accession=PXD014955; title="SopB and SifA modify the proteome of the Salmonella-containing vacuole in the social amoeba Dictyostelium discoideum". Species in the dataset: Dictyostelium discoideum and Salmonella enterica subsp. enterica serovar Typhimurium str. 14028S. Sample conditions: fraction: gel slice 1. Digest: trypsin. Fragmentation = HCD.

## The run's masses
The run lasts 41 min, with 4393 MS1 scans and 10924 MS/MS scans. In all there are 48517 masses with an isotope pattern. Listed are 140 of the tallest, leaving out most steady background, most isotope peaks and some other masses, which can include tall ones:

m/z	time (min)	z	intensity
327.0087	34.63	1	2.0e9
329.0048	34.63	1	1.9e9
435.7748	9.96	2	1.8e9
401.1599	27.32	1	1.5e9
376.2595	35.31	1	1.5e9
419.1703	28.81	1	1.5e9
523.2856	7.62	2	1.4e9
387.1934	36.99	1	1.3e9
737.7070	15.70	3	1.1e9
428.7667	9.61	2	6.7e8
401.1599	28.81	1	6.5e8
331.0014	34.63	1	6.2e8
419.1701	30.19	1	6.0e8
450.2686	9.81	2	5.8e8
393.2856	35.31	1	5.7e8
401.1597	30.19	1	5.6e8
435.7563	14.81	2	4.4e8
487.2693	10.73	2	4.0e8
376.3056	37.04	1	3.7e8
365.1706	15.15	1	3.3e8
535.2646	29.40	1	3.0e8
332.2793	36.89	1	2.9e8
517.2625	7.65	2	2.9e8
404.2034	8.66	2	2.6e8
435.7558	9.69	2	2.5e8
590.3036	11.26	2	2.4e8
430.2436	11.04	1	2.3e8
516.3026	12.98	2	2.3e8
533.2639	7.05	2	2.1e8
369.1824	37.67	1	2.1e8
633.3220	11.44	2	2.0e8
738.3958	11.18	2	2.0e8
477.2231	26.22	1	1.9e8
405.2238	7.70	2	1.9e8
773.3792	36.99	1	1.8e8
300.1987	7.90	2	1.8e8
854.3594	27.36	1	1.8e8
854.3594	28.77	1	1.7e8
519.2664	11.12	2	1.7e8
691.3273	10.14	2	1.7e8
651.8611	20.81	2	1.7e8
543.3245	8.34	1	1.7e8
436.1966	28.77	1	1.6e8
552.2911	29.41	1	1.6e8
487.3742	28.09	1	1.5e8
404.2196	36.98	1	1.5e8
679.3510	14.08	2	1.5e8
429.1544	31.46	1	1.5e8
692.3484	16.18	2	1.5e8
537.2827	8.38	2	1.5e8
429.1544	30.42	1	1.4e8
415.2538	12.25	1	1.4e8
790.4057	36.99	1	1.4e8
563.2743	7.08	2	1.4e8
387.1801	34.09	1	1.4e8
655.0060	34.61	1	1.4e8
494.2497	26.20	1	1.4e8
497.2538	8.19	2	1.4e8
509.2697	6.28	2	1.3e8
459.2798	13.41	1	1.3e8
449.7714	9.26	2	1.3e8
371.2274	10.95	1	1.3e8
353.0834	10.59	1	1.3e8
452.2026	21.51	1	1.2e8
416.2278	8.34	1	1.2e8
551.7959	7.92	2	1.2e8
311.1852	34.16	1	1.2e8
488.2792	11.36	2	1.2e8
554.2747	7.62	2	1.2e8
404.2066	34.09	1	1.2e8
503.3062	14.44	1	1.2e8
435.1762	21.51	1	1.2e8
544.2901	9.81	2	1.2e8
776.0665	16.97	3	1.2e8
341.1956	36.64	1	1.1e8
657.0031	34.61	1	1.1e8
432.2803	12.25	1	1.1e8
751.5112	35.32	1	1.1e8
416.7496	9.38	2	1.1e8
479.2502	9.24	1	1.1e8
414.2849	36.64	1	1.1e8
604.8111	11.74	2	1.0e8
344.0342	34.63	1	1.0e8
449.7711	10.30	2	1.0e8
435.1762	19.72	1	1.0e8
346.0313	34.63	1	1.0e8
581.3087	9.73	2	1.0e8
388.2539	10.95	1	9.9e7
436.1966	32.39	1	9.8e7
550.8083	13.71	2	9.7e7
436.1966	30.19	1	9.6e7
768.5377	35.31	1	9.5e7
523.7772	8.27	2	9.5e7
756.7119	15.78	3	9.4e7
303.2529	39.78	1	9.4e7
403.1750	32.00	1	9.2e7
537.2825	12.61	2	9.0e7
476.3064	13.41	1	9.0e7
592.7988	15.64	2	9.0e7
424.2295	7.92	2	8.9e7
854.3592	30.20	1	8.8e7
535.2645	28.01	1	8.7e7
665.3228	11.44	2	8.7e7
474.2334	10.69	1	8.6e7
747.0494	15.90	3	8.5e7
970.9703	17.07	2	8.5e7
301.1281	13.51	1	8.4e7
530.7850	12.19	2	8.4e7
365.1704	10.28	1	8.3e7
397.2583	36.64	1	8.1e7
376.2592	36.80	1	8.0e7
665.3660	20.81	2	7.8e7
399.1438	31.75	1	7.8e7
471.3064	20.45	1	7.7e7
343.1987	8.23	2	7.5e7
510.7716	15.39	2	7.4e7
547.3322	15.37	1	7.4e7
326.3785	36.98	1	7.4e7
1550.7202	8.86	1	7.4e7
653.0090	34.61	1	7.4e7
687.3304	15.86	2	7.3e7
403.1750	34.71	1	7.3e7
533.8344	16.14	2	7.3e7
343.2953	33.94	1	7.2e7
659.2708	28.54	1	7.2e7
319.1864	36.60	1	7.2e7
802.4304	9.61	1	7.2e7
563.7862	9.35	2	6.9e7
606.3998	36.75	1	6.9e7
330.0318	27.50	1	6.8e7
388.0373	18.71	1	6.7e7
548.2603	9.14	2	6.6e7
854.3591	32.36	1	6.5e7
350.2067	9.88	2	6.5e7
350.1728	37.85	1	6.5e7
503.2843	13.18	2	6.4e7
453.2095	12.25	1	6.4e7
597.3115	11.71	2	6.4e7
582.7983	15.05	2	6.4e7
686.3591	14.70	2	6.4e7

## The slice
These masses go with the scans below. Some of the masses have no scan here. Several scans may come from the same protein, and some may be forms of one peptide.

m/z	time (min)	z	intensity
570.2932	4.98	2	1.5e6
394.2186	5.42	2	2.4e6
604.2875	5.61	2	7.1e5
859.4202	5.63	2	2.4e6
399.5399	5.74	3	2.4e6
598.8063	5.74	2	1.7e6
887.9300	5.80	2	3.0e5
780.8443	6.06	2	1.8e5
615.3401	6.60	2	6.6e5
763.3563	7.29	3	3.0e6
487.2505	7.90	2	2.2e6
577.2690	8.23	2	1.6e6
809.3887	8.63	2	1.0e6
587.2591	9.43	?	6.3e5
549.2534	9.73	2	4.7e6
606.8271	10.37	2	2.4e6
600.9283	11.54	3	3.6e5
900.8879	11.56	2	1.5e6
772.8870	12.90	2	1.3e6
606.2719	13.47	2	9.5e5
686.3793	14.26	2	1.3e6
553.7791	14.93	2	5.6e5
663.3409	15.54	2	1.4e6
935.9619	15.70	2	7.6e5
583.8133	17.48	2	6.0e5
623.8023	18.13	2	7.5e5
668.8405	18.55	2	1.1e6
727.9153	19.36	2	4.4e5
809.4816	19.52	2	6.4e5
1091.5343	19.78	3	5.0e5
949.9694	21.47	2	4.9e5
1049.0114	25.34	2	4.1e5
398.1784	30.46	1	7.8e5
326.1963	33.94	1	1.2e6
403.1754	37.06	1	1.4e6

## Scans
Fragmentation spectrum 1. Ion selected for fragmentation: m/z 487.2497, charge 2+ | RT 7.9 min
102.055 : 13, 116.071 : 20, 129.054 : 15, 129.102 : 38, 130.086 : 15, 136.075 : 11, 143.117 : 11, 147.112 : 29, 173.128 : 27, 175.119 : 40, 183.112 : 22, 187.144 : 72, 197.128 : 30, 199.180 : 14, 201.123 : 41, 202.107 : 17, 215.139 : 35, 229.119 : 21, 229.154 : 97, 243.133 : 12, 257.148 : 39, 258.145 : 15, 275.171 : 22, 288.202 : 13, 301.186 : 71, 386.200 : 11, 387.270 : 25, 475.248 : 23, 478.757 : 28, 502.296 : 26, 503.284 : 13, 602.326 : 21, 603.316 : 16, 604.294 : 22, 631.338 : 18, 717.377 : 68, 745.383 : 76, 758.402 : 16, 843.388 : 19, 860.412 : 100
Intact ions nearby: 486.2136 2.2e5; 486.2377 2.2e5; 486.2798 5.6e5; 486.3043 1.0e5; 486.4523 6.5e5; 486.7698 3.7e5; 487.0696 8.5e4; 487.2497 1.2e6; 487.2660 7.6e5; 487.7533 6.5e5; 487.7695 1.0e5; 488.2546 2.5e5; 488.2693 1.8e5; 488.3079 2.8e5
Match: IDNEDVIR
Reliability: 0.99
Not ruled out: none close
Source protein: Villin headpiece domain-containing protein (DDB_G0279449, Q54WT5)
Fragment ions: 175.119 (y1), 288.202 (y2), 387.270 (y3), 502.296 (y4), 631.338 (y5), 745.383 (y6), 860.412 (y7), 229.119 (b2), 843.388 (y7-NH3), 201.123 (a2), 102.055 (immonium E)

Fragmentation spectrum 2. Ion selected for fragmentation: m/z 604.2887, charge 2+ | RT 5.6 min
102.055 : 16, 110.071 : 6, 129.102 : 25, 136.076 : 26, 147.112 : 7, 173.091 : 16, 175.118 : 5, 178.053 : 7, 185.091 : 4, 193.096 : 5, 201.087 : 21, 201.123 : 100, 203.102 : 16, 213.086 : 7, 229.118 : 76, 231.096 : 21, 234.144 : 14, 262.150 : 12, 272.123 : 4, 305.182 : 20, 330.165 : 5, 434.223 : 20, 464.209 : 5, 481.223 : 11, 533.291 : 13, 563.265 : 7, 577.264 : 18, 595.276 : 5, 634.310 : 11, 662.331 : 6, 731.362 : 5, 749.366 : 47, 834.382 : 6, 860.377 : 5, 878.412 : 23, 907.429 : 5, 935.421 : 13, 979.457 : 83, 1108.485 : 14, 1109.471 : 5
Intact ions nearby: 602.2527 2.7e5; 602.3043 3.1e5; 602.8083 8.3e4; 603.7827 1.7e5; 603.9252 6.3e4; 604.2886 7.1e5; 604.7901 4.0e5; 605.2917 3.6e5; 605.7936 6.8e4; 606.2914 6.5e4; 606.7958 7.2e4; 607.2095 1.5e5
Match: VETESEVEASK
Reliability: 0.99
Not ruled out: none close
Source protein: Villin headpiece domain-containing protein (DDB_G0279449, Q54WT5)
Fragment ions: 147.112 (y1), 234.144 (y2), 305.182 (y3), 434.223 (y4), 533.291 (y5), 662.331 (y6), 749.366 (y7), 878.412 (y8), 979.457 (y9), 229.118 (b2), 330.165 (b3), 129.102 (y1-H2O), 731.362 (y7-H2O), 481.223 (y9-H2O++), 201.123 (a2), 595.276 (parent-H2O++), 173.091 (internal EA-CO), 201.087 (internal EA), 203.102 (internal ET-CO), 213.086 (internal ET-H2O), 231.096 (internal ET), 102.055 (immonium E)

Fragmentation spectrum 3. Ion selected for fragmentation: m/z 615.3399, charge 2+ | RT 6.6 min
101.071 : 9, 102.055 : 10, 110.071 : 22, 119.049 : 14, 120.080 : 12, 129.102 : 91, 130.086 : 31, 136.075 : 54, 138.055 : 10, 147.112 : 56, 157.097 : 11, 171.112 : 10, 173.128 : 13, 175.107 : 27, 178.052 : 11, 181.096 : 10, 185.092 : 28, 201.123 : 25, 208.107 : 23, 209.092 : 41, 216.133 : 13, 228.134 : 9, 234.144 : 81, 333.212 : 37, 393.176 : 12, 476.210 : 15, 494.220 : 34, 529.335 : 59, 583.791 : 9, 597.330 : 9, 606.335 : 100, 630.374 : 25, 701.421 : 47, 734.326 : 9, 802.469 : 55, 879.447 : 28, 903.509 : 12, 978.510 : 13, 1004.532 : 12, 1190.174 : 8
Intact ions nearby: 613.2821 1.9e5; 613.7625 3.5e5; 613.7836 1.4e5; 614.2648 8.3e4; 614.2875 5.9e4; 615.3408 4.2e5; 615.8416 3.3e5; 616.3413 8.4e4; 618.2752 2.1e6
Match: QPTTTATPVVSK
Reliability: 0.99
Not ruled out: none close
Source protein: Villin headpiece domain-containing protein (DDB_G0279449, Q54WT5)
Fragment ions: 147.112 (y1), 234.144 (y2), 333.212 (y3), 529.335 (y5), 630.374 (y6), 701.421 (y7), 802.469 (y8), 903.509 (y9), 129.102 (y1-H2O), 130.086 (y1-NH3), 216.133 (y2-H2O), 208.107 (b2-H2O), 209.092 (b2-NH3), 879.447 (b9-H2O), 978.510 (b10-H2O), 101.071 (a1), 606.335 (parent-H2O++)

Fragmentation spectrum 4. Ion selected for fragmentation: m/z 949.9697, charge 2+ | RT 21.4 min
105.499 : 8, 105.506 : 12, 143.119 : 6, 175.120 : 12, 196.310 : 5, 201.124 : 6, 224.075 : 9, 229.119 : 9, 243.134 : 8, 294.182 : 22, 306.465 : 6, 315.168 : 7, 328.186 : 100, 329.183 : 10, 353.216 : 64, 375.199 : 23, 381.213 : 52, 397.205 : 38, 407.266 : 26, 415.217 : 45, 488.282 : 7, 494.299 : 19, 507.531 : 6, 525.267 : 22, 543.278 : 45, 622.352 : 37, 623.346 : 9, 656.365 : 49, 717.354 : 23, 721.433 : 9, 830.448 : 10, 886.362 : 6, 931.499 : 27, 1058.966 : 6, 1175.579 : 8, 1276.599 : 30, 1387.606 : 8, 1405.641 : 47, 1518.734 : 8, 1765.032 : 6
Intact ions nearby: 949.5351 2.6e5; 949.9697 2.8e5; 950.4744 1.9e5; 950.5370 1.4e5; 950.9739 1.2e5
Match: (pyro)-QVGIIETDETLNDIAER
Reliability: 0.99
Not ruled out: none close
Source protein: P-type ATPase (DDB_G0267924, Q55FW3)
Fragment ions: 175.120 (y1), 375.199 (y3), 488.282 (y4), 717.354 (y6), 830.448 (y7), 931.499 (y8), 1276.599 (y11), 1405.641 (y12), 1518.734 (y13), 381.213 (b4), 494.299 (b5), 623.346 (b6), 1387.606 (y12-H2O), 329.183 (internal TLN)

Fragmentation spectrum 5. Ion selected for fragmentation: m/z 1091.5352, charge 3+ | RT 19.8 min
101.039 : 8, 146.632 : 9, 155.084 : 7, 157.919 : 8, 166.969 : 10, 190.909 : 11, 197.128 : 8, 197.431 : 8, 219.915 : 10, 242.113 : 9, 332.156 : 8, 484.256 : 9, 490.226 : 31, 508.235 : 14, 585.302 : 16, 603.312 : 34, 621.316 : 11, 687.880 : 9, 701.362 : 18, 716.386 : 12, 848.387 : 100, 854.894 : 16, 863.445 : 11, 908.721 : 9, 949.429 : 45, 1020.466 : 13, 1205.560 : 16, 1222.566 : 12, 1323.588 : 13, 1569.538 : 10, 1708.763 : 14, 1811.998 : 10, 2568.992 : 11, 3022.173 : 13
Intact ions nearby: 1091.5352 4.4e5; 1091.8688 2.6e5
Match: SATFTIIEPSFGIQAPSSNTTTATPVEDSSSK as its M+1 isotope
Reliability: 0.90
Not ruled out: none close
Source protein: Villin headpiece domain-containing protein (DDB_G0279449, Q54WT5)
Fragment ions: 848.387 (y8), 949.429 (y9), 1020.466 (y10), 1222.566 (y12), 1323.588 (y13), 1708.763 (y17), 854.894 (y17++), 508.235 (b5), 621.316 (b6), 863.445 (b8), 1205.560 (y12-NH3), 242.113 (b3-H2O), 490.226 (b5-H2O), 603.312 (b6-H2O), 716.386 (b7-H2O), 332.156 (internal PSF)

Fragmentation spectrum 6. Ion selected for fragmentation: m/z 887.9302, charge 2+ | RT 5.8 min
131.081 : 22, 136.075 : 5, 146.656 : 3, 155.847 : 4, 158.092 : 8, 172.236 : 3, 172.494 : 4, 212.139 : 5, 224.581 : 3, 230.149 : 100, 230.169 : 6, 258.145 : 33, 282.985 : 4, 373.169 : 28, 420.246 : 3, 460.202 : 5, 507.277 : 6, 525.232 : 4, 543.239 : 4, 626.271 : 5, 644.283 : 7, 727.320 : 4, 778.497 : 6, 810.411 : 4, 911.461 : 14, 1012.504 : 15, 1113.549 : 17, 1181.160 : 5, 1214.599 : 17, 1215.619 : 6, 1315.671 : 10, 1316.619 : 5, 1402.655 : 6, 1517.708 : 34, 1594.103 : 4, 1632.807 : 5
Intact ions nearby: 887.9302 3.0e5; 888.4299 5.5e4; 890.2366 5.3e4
Match: (cam)-TVDSTTTTTTTTSTATK
Reliability: 0.50
Not ruled out: something unlisted [0.50]
Source protein: Villin headpiece domain-containing protein (DDB_G0279449, Q54WT5), if the peptide is right
Fragment ions: 420.246 (y4), 507.277 (y5), 810.411 (y8), 911.461 (y9), 1012.504 (y10), 1113.549 (y11), 1214.599 (y12), 1315.671 (y13), 1402.655 (y14), 1517.708 (y15), 258.145 (b2), 373.169 (b3), 460.202 (b4), 543.239 (b5-H2O), 644.283 (b6-H2O), 131.081 (a1), 230.149 (a2)

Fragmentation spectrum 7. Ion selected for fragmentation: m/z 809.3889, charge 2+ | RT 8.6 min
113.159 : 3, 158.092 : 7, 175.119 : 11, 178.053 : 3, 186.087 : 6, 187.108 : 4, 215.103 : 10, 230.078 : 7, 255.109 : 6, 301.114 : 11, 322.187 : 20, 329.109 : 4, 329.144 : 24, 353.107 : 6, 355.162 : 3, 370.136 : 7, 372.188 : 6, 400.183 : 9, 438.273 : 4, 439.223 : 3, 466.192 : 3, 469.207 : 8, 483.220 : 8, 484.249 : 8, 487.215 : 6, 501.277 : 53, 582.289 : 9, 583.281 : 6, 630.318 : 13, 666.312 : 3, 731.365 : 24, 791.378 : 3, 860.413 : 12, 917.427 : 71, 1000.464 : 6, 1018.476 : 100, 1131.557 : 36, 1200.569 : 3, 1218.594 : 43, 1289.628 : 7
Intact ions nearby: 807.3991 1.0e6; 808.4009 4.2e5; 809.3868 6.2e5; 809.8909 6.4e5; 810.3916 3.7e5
Match: VDNASLTGETEPQTR
Reliability: 0.99
Not ruled out: none close
Source protein: P-type ATPase (DDB_G0267924, Q55FW3)
Fragment ions: 175.119 (y1), 501.277 (y4), 630.318 (y5), 731.365 (y6), 860.413 (y7), 917.427 (y8), 1018.476 (y9), 1131.557 (y10), 1218.594 (y11), 1289.628 (y12), 215.103 (b2), 329.144 (b3), 400.183 (b4), 487.215 (b5), 158.092 (y1-NH3), 484.249 (y4-NH3), 1000.464 (y9-H2O), 1200.569 (y11-H2O), 469.207 (b5-H2O), 582.289 (b6-H2O), 187.108 (a2), 372.188 (a4), 186.087 (internal NA), 230.078 (internal DN), 301.114 (internal DNA), 355.162 (internal EPQ)

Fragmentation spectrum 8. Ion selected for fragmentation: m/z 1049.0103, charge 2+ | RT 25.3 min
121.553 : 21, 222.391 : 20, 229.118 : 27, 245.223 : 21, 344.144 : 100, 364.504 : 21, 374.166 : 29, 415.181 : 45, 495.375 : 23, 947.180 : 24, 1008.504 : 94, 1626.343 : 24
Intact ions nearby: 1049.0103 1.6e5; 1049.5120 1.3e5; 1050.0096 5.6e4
Match: (fo)-SIDAPSIYVDPFENNFIK
Reliability: 0.35
Not ruled out: something unlisted [0.65]
Source protein: Actin-binding protein F (abpF, Q54ET6), if the peptide is right
Fragment ions: 1008.504 (y8), 229.118 (b2), 344.144 (b3), 415.181 (b4)

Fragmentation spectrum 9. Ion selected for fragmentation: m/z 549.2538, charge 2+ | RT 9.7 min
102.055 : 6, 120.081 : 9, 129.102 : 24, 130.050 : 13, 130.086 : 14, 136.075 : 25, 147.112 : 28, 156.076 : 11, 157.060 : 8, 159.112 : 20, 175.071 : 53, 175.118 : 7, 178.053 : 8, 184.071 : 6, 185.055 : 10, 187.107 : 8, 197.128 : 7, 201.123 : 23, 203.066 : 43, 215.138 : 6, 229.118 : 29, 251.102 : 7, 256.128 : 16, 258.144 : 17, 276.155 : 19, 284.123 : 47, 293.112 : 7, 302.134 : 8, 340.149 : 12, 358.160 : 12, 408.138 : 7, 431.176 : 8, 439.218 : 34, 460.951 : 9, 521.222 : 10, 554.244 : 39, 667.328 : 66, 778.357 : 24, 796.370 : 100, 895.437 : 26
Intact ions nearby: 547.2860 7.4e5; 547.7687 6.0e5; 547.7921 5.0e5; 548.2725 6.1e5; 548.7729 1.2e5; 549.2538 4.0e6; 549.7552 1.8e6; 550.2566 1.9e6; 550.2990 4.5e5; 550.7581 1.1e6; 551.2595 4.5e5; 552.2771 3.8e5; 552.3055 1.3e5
Match: DSVEIDYEK
Reliability: 0.99
Not ruled out: none close
Source protein: Actin-binding protein F (abpF, Q54ET6)
Fragment ions: 147.112 (y1), 276.155 (y2), 439.218 (y3), 554.244 (y4), 667.328 (y5), 796.370 (y6), 895.437 (y7), 203.066 (b2), 302.134 (b3), 431.176 (b4), 129.102 (y1-H2O), 130.086 (y1-NH3), 258.144 (y2-H2O), 778.357 (y6-H2O), 185.055 (b2-H2O), 284.123 (b3-H2O), 175.071 (a2), 159.112 (internal SV-CO), 187.107 (internal SV), 201.123 (internal VE-CO), 229.118 (internal VE), 293.112 (internal YE), 340.149 (internal EID-H2O), 358.160 (internal EID), 408.138 (internal DYE), 521.222 (internal EIDY), 102.055 (immonium E), 136.075 (immonium Y)

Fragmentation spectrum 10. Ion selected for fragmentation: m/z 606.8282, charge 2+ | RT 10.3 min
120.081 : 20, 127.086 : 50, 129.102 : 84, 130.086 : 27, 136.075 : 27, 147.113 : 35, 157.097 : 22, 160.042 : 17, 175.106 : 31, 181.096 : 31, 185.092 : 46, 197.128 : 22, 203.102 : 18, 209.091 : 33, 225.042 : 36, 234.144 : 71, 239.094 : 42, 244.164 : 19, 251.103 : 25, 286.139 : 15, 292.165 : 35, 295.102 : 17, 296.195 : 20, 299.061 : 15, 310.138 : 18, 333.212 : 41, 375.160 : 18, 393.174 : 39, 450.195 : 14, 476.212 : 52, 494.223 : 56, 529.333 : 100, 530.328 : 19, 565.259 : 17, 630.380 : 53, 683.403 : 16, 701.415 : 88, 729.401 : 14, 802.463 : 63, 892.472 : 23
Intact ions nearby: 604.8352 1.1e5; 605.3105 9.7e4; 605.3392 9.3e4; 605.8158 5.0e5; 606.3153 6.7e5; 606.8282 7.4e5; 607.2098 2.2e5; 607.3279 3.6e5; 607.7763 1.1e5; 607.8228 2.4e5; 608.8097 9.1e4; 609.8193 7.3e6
Relative to scan 3, this peptide measures about 17.02 Da lighter. The peaks in common include that scan's y1, y2, y3, y5, y6, y7 and y8.
Match: (pyro)-QPTTTATPVVSK
Reliability: 0.99
Not ruled out: none close
Source protein: Villin headpiece domain-containing protein (DDB_G0279449, Q54WT5)
Fragment ions: 147.113 (y1), 234.144 (y2), 333.212 (y3), 529.333 (y5), 630.380 (y6), 701.415 (y7), 802.463 (y8), 209.091 (b2), 310.138 (b3), 129.102 (y1-H2O), 130.086 (y1-NH3), 683.403 (y7-H2O), 393.174 (b4-H2O), 494.223 (b5-H2O), 565.259 (b6-H2O), 181.096 (a2), 175.106 (internal TT-CO), 185.092 (internal TT-H2O), 197.128 (internal PV), 203.102 (internal TT), 296.195 (internal PVV)

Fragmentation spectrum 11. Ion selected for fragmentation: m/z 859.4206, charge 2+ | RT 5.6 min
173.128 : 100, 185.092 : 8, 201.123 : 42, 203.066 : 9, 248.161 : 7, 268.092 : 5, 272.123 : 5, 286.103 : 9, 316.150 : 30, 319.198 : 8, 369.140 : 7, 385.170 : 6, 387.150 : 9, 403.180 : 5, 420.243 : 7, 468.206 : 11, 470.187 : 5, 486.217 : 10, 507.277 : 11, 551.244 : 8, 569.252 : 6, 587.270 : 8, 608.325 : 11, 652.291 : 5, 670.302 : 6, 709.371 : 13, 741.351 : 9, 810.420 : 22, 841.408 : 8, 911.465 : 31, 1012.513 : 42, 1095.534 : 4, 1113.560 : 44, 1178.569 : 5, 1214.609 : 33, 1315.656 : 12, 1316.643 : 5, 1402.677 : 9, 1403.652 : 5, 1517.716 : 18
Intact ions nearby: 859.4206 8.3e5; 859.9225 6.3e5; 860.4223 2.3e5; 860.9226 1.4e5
Match: TVDSTTTTTTTTSTATK
Reliability: 0.99
Not ruled out: none close
Source protein: Villin headpiece domain-containing protein (DDB_G0279449, Q54WT5)
Fragment ions: 248.161 (y2), 319.198 (y3), 420.243 (y4), 507.277 (y5), 608.325 (y6), 709.371 (y7), 810.420 (y8), 911.465 (y9), 1012.513 (y10), 1113.560 (y11), 1214.609 (y12), 1315.656 (y13), 1402.677 (y14), 1517.716 (y15), 201.123 (b2), 316.150 (b3), 403.180 (b4), 385.170 (b4-H2O), 486.217 (b5-H2O), 587.270 (b6-H2O), 173.128 (a2), 203.066 (internal DS)

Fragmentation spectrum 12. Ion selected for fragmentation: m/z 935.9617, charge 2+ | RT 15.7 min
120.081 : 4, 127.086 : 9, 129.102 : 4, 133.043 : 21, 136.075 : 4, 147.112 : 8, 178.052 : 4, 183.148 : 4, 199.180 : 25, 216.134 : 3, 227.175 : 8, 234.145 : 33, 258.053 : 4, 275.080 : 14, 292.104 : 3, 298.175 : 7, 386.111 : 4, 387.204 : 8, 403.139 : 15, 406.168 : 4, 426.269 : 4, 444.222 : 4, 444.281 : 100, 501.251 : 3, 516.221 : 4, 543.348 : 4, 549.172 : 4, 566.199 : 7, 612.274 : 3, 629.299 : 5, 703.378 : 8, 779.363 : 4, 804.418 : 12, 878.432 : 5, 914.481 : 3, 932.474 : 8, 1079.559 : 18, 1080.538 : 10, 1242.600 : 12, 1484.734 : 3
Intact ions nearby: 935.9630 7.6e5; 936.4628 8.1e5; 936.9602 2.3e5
Match: LIC(cam)NQYFQTC(cam)VPISK
Reliability: 0.99
Not ruled out: none close
Source protein: Frizzled and smoothened-like protein A (fslA, Q54P68)
Fragment ions: 147.112 (y1), 234.145 (y2), 444.281 (y4), 543.348 (y5), 703.378 (y6), 804.418 (y7), 932.474 (y8), 1079.559 (y9), 1242.600 (y10), 1484.734 (y12), 227.175 (b2), 387.204 (b3), 501.251 (b4), 629.299 (b5), 129.102 (y1-H2O), 216.134 (y2-H2O), 426.269 (y4-H2O), 914.481 (y8-H2O), 612.274 (b5-NH3), 199.180 (a2), 275.080 (internal C(cam)N), 298.175 (internal PIS), 403.139 (internal C(cam)NQ), 406.168 (internal NQY), 516.221 (internal IC(cam)NQ), 566.199 (internal C(cam)NQY), 120.081 (immonium F), 133.043 (immonium C(cam)), 136.075 (immonium Y)

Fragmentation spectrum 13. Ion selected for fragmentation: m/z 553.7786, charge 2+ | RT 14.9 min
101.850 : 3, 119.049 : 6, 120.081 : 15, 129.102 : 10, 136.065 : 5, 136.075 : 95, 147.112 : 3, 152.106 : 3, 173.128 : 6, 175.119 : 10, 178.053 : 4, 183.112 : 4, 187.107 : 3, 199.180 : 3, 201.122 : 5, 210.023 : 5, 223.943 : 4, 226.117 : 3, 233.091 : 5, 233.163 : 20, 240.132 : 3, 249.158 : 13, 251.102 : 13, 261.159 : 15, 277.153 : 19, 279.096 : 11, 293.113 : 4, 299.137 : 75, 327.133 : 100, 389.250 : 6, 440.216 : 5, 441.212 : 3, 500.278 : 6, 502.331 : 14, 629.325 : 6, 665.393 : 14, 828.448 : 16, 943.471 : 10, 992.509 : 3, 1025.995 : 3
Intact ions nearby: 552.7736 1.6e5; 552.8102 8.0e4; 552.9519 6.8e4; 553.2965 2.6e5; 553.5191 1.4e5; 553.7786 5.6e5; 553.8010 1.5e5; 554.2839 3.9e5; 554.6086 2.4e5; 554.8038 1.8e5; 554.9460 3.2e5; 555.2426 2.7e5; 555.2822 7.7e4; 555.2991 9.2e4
Match: YDYYLTLR
Reliability: 0.95
Not ruled out: none close
Source protein: Elongation of fatty acids protein (DDB_G0270312, C7FZW5)
Fragment ions: 175.119 (y1), 389.250 (y3), 502.331 (y4), 665.393 (y5), 828.448 (y6), 943.471 (y7), 279.096 (b2), 251.102 (a2), 440.216 (internal YYL), 136.075 (immonium Y)

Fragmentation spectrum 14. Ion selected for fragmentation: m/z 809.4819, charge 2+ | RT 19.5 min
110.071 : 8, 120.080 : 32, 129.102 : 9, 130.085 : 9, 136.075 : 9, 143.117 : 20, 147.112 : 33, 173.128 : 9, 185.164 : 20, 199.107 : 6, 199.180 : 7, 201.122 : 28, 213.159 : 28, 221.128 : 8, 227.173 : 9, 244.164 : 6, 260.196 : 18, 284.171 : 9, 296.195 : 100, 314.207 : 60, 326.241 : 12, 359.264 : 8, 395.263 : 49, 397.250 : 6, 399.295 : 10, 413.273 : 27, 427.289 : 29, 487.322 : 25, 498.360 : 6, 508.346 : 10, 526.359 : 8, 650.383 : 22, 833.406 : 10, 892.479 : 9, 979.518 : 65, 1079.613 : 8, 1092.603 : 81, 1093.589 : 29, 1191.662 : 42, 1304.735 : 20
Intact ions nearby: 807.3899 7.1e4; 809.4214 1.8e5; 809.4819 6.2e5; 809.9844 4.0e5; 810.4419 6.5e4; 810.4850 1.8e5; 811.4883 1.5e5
Match: LSILVLSNQYGAVIK
Reliability: 0.99
Not ruled out: none close
Source protein: Actin-binding protein F (abpF, Q54ET6)
Fragment ions: 147.112 (y1), 260.196 (y2), 359.264 (y3), 487.322 (y5), 650.383 (y6), 892.479 (y8), 979.518 (y9), 1092.603 (y10), 1191.662 (y11), 201.122 (b2), 314.207 (b3), 427.289 (b4), 526.359 (b5), 129.102 (y1-H2O), 130.085 (y1-NH3), 413.273 (y4-NH3), 296.195 (b3-H2O), 508.346 (b5-H2O), 173.128 (a2), 399.295 (a4), 498.360 (a5), 185.164 (internal LV-CO), 199.180 (internal IL-CO), 213.159 (internal LV), 227.173 (internal IL), 326.241 (internal ILV), 136.075 (immonium Y)

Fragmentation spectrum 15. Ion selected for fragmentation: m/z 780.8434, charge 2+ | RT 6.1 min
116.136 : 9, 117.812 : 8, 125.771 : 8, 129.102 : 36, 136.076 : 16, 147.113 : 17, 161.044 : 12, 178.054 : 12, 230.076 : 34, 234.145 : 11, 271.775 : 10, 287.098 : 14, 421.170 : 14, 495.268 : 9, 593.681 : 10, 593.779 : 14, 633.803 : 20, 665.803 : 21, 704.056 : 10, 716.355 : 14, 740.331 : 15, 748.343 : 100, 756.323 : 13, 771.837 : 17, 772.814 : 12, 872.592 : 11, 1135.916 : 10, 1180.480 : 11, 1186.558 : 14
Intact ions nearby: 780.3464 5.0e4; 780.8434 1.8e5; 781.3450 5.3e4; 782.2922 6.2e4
Match: NDGSPERPYYM(ox)SK as its M+1 isotope
Reliability: 0.99
Not ruled out: none close
Source protein: Choline transporter-like protein 2 (slc44a2, Q54I48)
Fragment ions: 147.113 (y1), 234.145 (y2), 1186.558 (y9), 593.779 (y9++), 665.803 (y11++), 230.076 (b2), 287.098 (b3), 756.323 (b7), 129.102 (y1-H2O), 633.803 (y11-CH4SO++), 748.343 (parent-CH4SO++), 771.837 (parent-NH3++), 136.076 (immonium Y)

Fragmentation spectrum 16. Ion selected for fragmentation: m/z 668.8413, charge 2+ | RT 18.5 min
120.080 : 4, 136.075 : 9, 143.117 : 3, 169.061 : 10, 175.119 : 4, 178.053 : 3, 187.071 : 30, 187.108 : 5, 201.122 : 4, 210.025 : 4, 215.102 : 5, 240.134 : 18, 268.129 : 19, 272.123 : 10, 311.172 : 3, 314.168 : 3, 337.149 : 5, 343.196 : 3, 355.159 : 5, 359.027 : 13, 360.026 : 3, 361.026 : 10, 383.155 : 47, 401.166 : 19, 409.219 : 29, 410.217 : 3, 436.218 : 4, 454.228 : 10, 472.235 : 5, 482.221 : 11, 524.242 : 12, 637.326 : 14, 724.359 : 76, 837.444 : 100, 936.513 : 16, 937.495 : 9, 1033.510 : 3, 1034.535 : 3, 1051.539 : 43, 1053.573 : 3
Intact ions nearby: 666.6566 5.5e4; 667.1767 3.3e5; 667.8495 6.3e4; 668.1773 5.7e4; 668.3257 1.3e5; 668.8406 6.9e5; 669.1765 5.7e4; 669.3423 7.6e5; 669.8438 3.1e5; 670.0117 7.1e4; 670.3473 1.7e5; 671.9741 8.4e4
Match: EGVDVLSLDFSR
Reliability: 0.99
Not ruled out: none close
Source protein: P-type ATPase (DDB_G0267924, Q55FW3)
Fragment ions: 175.119 (y1), 409.219 (y3), 524.242 (y4), 637.326 (y5), 724.359 (y6), 837.444 (y7), 936.513 (y8), 1051.539 (y9), 187.071 (b2), 401.166 (b4), 410.217 (y7-H2O++), 169.061 (b2-H2O), 268.129 (b3-H2O), 383.155 (b4-H2O), 482.221 (b5-H2O), 187.108 (internal VD-CO), 201.122 (internal LS), 215.102 (internal VD), 272.123 (internal GVD), 314.168 (internal VDV), 120.080 (immonium F)

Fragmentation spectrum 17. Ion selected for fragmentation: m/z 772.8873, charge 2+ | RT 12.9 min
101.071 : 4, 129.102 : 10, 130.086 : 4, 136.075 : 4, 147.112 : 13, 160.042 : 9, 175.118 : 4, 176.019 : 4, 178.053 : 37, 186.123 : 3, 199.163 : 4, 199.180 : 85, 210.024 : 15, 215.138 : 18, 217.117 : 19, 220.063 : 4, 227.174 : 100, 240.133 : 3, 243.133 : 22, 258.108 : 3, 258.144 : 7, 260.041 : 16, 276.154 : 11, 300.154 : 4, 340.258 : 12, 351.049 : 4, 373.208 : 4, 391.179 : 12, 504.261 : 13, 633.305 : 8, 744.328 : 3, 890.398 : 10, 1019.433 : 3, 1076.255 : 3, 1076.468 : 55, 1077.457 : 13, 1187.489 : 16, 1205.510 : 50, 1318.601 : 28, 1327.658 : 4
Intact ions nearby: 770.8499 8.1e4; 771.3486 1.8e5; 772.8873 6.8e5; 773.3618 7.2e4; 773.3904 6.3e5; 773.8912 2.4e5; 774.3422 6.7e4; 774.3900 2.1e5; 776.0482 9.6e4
Match: ILIEGEEQELDEK
Reliability: 0.99
Not ruled out: none close
Source protein: P-type ATPase (DDB_G0267924, Q55FW3)
Fragment ions: 147.112 (y1), 276.154 (y2), 391.179 (y3), 504.261 (y4), 633.305 (y5), 890.398 (y7), 1019.433 (y8), 1076.468 (y9), 1205.510 (y10), 1318.601 (y11), 227.174 (b2), 340.258 (b3), 129.102 (y1-H2O), 130.086 (y1-NH3), 258.144 (y2-H2O), 744.328 (y6-NH3), 1187.489 (y10-H2O), 199.180 (a2), 215.138 (internal IE-CO), 243.133 (internal IE), 258.108 (internal EQ), 300.154 (internal IEG), 101.071 (immonium Q)

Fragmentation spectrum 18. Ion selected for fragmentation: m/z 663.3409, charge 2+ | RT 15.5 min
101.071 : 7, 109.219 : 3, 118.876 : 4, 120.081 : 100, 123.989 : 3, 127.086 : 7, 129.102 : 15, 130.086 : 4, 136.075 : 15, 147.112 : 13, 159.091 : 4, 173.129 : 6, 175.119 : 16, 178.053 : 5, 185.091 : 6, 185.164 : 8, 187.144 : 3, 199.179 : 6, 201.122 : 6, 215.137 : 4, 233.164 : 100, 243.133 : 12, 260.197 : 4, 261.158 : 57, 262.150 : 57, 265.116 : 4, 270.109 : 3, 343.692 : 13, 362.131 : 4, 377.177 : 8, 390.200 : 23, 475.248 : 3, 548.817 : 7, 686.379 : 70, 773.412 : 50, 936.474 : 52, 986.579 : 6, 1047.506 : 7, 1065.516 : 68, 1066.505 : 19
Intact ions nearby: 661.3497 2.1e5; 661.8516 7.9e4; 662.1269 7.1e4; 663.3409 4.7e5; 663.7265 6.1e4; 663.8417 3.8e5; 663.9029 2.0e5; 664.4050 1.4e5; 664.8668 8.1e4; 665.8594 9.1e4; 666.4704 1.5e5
Match: FLEYSPLVN(deam)SR
Reliability: 0.99
Not ruled out: none close
Source protein: Actin-binding protein F (abpF, Q54ET6)
Fragment ions: 175.119 (y1), 262.150 (y2), 377.177 (y3), 686.379 (y6), 343.692 (y6++), 773.412 (y7), 936.474 (y8), 1065.516 (y9), 261.158 (b2), 390.200 (b3), 1047.506 (b9-NH3), 233.164 (a2), 185.091 (internal SP), 215.137 (internal LE-CO), 243.133 (internal LE), 120.081 (immonium F), 136.075 (immonium Y)

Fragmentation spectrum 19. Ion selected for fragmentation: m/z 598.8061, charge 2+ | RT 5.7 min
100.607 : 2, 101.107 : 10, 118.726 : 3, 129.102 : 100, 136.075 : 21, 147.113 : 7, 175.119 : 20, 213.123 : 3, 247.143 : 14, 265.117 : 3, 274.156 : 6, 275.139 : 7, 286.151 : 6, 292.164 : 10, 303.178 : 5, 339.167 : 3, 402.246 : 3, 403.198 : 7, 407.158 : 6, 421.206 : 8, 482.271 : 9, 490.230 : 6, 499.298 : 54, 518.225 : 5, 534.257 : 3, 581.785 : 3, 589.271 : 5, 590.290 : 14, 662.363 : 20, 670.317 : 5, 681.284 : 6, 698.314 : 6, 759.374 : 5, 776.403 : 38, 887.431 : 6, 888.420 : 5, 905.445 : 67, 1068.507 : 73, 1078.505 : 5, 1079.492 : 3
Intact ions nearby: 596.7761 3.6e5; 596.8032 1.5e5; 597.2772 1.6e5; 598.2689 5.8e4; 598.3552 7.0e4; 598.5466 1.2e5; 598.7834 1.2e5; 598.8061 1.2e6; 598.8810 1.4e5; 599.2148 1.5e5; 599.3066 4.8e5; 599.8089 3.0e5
Match: KYENYPVQR
Reliability: 0.99
Not ruled out: none close
Source protein: Actin-binding protein F (abpF, Q54ET6)
Fragment ions: 175.119 (y1), 303.178 (y2), 402.246 (y3), 499.298 (y4), 662.363 (y5), 776.403 (y6), 905.445 (y7), 1068.507 (y8), 292.164 (b2), 421.206 (b3), 698.314 (b5), 286.151 (y2-NH3), 482.271 (y4-NH3), 759.374 (y6-NH3), 887.431 (y7-H2O), 888.420 (y7-NH3), 274.156 (b2-H2O), 275.139 (b2-NH3), 403.198 (b3-H2O), 518.225 (b4-NH3), 681.284 (b5-NH3), 101.107 (a1), 670.317 (a5), 590.290 (parent-NH3++), 407.158 (internal YEN), 136.075 (immonium Y)

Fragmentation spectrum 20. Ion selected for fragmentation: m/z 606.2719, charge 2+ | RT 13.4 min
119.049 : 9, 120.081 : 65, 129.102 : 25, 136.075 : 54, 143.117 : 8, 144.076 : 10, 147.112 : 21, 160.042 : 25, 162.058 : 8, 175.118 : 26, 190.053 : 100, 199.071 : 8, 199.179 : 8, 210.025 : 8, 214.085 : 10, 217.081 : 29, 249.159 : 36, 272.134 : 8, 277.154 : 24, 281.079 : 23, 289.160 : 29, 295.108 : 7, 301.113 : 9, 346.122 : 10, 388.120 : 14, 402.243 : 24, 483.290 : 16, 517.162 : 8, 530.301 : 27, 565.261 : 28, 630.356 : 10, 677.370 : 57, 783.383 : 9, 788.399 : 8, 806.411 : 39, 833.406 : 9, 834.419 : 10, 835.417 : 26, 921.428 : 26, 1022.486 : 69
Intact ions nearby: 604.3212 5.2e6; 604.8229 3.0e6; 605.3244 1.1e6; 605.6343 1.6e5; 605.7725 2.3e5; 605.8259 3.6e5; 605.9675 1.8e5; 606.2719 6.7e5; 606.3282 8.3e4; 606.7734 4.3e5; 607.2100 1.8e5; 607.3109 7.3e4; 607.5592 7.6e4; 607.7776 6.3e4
Match: (ac)-M(ox)TDEFQINR
Reliability: 0.99
Not ruled out: none close
Source protein: Uncharacterized protein (DDB_G0288847, Q54IC2)
Fragment ions: 175.118 (y1), 289.160 (y2), 402.243 (y3), 530.301 (y4), 677.370 (y5), 806.411 (y6), 921.428 (y7), 1022.486 (y8), 190.053 (b1), 272.134 (y2-NH3), 788.399 (y6-H2O), 388.120 (b3-H2O), 517.162 (b4-H2O), 162.058 (a1), 199.071 (internal TD-H2O), 217.081 (internal TD), 346.122 (internal TDE), 120.081 (immonium F)

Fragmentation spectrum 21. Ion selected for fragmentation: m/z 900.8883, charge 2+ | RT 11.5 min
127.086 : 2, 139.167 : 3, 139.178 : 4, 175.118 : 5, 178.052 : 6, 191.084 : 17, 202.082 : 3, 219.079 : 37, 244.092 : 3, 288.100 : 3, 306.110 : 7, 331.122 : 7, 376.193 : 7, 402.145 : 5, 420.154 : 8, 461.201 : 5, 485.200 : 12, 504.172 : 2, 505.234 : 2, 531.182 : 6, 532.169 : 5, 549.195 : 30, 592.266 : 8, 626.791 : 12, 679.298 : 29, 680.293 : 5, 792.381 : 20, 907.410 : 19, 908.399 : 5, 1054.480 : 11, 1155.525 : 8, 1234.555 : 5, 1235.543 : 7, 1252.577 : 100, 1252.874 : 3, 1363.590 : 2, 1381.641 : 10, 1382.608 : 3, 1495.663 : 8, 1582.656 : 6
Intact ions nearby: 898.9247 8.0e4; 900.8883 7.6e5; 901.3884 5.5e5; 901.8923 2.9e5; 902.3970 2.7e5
Match: M(ox)ASNEPTFDISSESNR
Reliability: 0.99
Not ruled out: none close
Source protein: Actin-binding protein F (abpF, Q54ET6)
Fragment ions: 175.118 (y1), 376.193 (y3), 505.234 (y4), 592.266 (y5), 679.298 (y6), 792.381 (y7), 907.410 (y8), 1054.480 (y9), 1155.525 (y10), 1252.577 (y11), 626.791 (y11++), 1495.663 (y13), 219.079 (b2), 306.110 (b3), 420.154 (b4), 549.195 (b5), 1234.555 (y11-H2O), 1235.543 (y11-NH3), 288.100 (b3-H2O), 402.145 (b4-H2O), 485.200 (b5-CH4SO), 531.182 (b5-H2O), 532.169 (b5-NH3), 191.084 (a2), 202.082 (internal SN), 244.092 (internal NE), 331.122 (internal SNE), 461.201 (internal PTFD)

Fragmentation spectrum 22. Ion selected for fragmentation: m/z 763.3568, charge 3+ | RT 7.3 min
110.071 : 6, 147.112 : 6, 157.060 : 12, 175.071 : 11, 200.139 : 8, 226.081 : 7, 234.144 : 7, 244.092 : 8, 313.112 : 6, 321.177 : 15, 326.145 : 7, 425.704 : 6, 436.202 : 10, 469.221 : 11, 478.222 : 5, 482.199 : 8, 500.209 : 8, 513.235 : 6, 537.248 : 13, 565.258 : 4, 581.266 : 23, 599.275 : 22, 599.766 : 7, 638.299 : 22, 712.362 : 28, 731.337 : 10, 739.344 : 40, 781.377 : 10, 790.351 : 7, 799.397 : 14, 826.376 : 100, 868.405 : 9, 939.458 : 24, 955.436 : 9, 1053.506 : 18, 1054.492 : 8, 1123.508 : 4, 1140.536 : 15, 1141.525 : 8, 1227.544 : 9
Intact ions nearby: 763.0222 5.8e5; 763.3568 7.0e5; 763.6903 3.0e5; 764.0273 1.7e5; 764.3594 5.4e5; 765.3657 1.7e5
Match: STHSSVISSSSSSNLSTTTDSSK as its M+1 isotope
Reliability: 0.99
Not ruled out: none close
Source protein: Actin-binding protein F (abpF, Q54ET6)
Fragment ions: 147.112 (y1), 234.144 (y2), 321.177 (y3), 436.202 (y4), 537.248 (y5), 638.299 (y6), 739.344 (y7), 826.376 (y8), 939.458 (y9), 1053.506 (y10), 1140.536 (y11), 326.145 (b3), 500.209 (b5), 599.275 (b6), 712.362 (b7), 799.397 (b8), 731.337 (b15++), 1123.508 (y11-NH3), 482.199 (b5-H2O), 581.266 (b6-H2O), 781.377 (b8-H2O), 868.405 (b9-H2O), 955.436 (b10-H2O), 478.222 (b10-H2O++), 565.258 (b12-H2O++), 157.060 (internal SS-H2O), 175.071 (internal SS), 110.071 (immonium H)

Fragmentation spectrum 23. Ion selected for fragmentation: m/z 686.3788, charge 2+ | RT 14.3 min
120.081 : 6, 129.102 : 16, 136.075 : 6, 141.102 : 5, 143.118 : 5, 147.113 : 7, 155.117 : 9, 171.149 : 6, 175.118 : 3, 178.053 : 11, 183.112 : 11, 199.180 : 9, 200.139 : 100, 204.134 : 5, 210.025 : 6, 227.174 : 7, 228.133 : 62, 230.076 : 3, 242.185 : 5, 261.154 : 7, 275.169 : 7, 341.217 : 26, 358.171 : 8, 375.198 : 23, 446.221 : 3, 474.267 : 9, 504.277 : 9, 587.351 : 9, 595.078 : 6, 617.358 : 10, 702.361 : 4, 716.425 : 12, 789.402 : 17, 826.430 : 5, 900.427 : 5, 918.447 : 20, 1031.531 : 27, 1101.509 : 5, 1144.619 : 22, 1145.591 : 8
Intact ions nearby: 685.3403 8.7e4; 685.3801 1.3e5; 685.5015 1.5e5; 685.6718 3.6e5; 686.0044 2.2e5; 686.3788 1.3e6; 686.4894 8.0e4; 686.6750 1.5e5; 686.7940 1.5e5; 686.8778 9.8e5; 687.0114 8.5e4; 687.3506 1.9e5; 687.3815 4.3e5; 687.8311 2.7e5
Match: NIILESDLVNNK
Reliability: 0.99
Not ruled out: none close
Source protein: Frizzled and smoothened-like protein A (fslA, Q54P68)
Fragment ions: 147.113 (y1), 261.154 (y2), 375.198 (y3), 474.267 (y4), 587.351 (y5), 789.402 (y7), 918.447 (y8), 1031.531 (y9), 1144.619 (y10), 228.133 (b2), 341.217 (b3), 129.102 (y1-H2O), 358.171 (y3-NH3), 900.427 (y8-H2O), 200.139 (a2), 199.180 (internal II-CO), 227.174 (internal II)

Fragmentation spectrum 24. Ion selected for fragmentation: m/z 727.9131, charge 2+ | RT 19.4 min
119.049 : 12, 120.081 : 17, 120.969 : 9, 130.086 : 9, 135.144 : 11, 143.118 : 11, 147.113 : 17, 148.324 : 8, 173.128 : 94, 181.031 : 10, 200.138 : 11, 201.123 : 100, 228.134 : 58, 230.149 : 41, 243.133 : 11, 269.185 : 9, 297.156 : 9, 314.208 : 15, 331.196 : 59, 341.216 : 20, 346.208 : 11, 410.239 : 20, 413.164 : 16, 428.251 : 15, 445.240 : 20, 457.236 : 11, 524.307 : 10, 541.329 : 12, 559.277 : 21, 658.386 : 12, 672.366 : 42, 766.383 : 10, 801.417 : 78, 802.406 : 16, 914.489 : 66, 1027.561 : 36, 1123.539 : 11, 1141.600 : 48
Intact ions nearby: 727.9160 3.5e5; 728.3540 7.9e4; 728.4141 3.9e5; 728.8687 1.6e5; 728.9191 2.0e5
Match: SLINLLELNNPSK
Reliability: 0.99
Not ruled out: none close
Source protein: Frizzled and smoothened-like protein H (fslH, Q556C6)
Fragment ions: 147.113 (y1), 331.196 (y3), 445.240 (y4), 559.277 (y5), 672.366 (y6), 801.417 (y7), 914.489 (y8), 1027.561 (y9), 1141.600 (y10), 201.123 (b2), 314.208 (b3), 428.251 (b4), 541.329 (b5), 130.086 (y1-NH3), 410.239 (b4-H2O), 524.307 (b5-NH3), 173.128 (a2), 200.138 (internal IN-CO), 228.134 (internal IN), 243.133 (internal LE), 341.216 (internal LIN)

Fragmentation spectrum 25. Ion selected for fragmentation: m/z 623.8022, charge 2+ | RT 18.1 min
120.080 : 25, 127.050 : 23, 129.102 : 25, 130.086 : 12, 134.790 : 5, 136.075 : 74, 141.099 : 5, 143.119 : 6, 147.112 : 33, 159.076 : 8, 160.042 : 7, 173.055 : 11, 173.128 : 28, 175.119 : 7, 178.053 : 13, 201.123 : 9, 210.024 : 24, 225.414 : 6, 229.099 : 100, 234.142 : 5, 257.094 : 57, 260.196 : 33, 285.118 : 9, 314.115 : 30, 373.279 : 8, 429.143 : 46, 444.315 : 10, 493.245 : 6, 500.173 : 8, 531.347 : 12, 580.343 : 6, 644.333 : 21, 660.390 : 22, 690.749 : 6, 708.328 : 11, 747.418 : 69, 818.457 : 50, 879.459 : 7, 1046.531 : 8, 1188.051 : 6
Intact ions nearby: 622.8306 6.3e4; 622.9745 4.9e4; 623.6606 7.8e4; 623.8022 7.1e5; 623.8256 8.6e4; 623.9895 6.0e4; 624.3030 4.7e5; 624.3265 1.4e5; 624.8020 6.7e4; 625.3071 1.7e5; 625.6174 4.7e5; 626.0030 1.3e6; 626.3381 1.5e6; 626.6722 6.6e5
Match: C(pyrocam)IGDASESALLK
Reliability: 0.75
Not ruled out: something unlisted [0.25]
Source protein: P-type ATPase (DDB_G0267924, Q55FW3), if the peptide is right
Fragment ions: 147.112 (y1), 260.196 (y2), 373.279 (y3), 444.315 (y4), 531.347 (y5), 660.390 (y6), 747.418 (y7), 818.457 (y8), 257.094 (b2), 314.115 (b3), 429.143 (b4), 500.173 (b5), 129.102 (y1-H2O), 130.086 (y1-NH3), 229.099 (a2), 159.076 (internal AS), 173.055 (internal GD)

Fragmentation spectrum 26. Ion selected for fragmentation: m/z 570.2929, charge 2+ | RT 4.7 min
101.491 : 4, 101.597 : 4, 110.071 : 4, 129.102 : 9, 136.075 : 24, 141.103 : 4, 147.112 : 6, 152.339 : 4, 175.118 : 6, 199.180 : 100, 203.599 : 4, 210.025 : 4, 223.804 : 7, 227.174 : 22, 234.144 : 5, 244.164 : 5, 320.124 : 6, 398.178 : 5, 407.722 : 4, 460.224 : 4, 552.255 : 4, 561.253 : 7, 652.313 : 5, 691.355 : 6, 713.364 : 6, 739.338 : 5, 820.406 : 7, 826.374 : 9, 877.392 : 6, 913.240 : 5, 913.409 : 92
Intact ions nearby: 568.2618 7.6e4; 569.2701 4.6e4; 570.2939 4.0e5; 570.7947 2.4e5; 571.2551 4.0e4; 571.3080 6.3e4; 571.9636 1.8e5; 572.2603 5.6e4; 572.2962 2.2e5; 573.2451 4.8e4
Match: LISSSTTTDSK
Reliability: 0.99
Not ruled out: none close
Source protein: Actin-binding protein F (abpF, Q54ET6)
Fragment ions: 147.112 (y1), 234.144 (y2), 652.313 (y6), 739.338 (y7), 826.374 (y8), 913.409 (y9), 227.174 (b2), 129.102 (y1-H2O), 199.180 (a2)

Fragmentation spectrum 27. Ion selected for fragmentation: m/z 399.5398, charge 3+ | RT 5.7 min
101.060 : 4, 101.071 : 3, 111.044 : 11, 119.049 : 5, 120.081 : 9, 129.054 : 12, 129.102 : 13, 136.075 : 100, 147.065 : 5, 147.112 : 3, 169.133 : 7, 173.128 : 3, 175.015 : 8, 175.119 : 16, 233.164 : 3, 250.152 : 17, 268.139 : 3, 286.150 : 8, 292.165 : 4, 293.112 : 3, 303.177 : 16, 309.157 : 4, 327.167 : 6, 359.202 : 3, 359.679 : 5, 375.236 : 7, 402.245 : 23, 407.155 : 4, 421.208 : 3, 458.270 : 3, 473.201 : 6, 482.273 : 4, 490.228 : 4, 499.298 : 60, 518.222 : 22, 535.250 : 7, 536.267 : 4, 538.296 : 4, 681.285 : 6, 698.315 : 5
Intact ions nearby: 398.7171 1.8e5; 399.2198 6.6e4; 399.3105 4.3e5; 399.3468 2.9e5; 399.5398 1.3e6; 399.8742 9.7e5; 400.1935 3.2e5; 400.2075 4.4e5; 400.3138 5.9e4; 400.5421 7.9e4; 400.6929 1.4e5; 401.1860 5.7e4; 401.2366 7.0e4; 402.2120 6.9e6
Same neutral mass as scan 19, in a different charge state and at about the same time. Shared peaks include scan 19's b2, b3, b5, y1, y2, y3 and y4.
Match: KYENYPVQR
Reliability: 0.99
Not ruled out: none close
Source protein: Actin-binding protein F (abpF, Q54ET6)
Fragment ions: 175.119 (y1), 303.177 (y2), 402.245 (y3), 499.298 (y4), 250.152 (y4++), 292.165 (b2), 421.208 (b3), 535.250 (b4), 698.315 (b5), 286.150 (y2-NH3), 482.273 (y4-NH3), 518.222 (b4-NH3), 681.285 (b5-NH3), 293.112 (internal YE), 407.155 (internal YEN), 101.071 (immonium Q), 136.075 (immonium Y)

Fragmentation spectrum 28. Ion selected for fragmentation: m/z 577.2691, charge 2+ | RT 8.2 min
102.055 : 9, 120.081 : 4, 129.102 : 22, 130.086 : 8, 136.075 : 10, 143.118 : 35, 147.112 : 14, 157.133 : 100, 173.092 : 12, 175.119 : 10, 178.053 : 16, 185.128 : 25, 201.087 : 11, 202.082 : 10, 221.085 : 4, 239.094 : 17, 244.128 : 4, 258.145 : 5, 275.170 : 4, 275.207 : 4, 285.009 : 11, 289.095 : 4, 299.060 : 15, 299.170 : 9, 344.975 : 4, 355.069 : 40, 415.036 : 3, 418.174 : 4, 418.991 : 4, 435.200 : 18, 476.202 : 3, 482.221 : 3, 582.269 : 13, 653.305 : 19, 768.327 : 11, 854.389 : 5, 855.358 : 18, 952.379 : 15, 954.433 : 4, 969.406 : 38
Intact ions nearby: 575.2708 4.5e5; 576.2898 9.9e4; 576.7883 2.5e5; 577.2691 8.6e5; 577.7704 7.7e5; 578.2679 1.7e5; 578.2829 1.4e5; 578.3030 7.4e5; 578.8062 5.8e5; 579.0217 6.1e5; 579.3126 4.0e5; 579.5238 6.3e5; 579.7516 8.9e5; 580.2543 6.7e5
Match: AINSDAFC(cam)QK
Reliability: 0.99
Not ruled out: none close
Source protein: Frizzled and smoothened-like protein A (fslA, Q54P68)
Fragment ions: 147.112 (y1), 275.170 (y2), 435.200 (y3), 582.269 (y4), 653.305 (y5), 768.327 (y6), 855.358 (y7), 969.406 (y8), 185.128 (b2), 299.170 (b3), 129.102 (y1-H2O), 130.086 (y1-NH3), 258.145 (y2-NH3), 418.174 (y3-NH3), 952.379 (y8-NH3), 476.202 (y8-H2O++), 157.133 (a2), 202.082 (internal NS), 289.095 (internal C(cam)Q), 120.081 (immonium F)

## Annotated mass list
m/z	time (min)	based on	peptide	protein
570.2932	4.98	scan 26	LISSSTTTDSK	abpF
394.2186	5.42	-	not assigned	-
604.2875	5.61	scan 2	VETESEVEASK	Villin headpiece domain-containing protein (Q54WT5)
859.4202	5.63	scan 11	TVDSTTTTTTTTSTATK	Villin headpiece domain-containing protein (Q54WT5)
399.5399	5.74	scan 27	KYENYPVQR	abpF
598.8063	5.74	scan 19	KYENYPVQR	abpF
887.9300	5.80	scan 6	(cam)-TVDSTTTTTTTTSTATK (uncertain)	Villin headpiece domain-containing protein (Q54WT5), if the peptide is right
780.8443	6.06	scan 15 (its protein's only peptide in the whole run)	NDGSPERPYYM(ox)SK as its M+1 isotope	slc44a2 (rests on one peptide)
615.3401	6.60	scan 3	QPTTTATPVVSK	Villin headpiece domain-containing protein (Q54WT5)
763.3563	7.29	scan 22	STHSSVISSSSSSNLSTTTDSSK as its M+1 isotope	abpF
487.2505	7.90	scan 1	IDNEDVIR	Villin headpiece domain-containing protein (Q54WT5)
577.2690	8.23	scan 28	AINSDAFC(cam)QK	fslA
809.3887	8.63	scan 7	VDNASLTGETEPQTR	P-type ATPase (Q55FW3)
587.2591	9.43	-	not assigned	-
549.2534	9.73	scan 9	DSVEIDYEK	abpF
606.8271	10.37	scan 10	(pyro)-QPTTTATPVVSK	Villin headpiece domain-containing protein (Q54WT5)
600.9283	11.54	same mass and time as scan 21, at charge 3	M(ox)ASNEPTFDISSESNR	abpF
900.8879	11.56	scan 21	M(ox)ASNEPTFDISSESNR	abpF
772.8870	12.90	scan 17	ILIEGEEQELDEK	P-type ATPase (Q55FW3)
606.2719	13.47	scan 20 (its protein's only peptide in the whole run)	(ac)-M(ox)TDEFQINR	Uncharacterized protein (Q54IC2) (rests on one peptide)
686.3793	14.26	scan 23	NIILESDLVNNK	fslA
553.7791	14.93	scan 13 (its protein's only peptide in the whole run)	YDYYLTLR	Elongation of fatty acids protein (C7FZW5) (rests on one peptide)
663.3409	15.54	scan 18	FLEYSPLVN(deam)SR	abpF
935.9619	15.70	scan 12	LIC(cam)NQYFQTC(cam)VPISK	fslA
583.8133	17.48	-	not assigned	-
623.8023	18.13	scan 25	C(pyrocam)IGDASESALLK (uncertain)	P-type ATPase (Q55FW3), if the peptide is right
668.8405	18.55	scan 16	EGVDVLSLDFSR	P-type ATPase (Q55FW3)
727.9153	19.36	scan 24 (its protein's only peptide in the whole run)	SLINLLELNNPSK	fslH (rests on one peptide)
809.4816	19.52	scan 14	LSILVLSNQYGAVIK	abpF
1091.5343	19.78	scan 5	SATFTIIEPSFGIQAPSSNTTTATPVEDSSSK as its M+1 isotope	Villin headpiece domain-containing protein (Q54WT5)
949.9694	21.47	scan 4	(pyro)-QVGIIETDETLNDIAER	P-type ATPase (Q55FW3)
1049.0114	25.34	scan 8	(fo)-SIDAPSIYVDPFENNFIK (only a guess)	abpF, if the peptide is right
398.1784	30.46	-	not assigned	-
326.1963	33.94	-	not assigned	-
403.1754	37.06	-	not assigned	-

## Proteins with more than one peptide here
- Scans 1, 2, 3, 5, 10 and 11: 5 peptides of Villin headpiece domain-containing protein (DDB_G0279449, Q54WT5). These scans cover residues 211-218, 364-412, 458-469 and 880-890 of its 1100 residues. Scan 6 may belong here too.
- Scans 4, 7, 16 and 17: 4 peptides of P-type ATPase (DDB_G0267924, Q55FW3). These scans cover residues 309-323, 614-626 and 723-751 of its 1109 residues. Scan 25 may belong here too.
- Scans 9, 14, 18, 19, 21, 22, 26 and 27: 7 peptides of Actin-binding protein F (abpF, Q54ET6). These scans cover residues 1850-1860, 1930-1963, 2123-2131, 2150-2158, 2169-2184 and 2343-2357 of its 2364 residues. Scan 8 may belong here too.
- Scans 12, 23 and 28: 3 peptides of Frizzled and smoothened-like protein A (fslA, Q54P68). These scans cover residues 25-34, 89-103 and 533-544 of its 594 residues.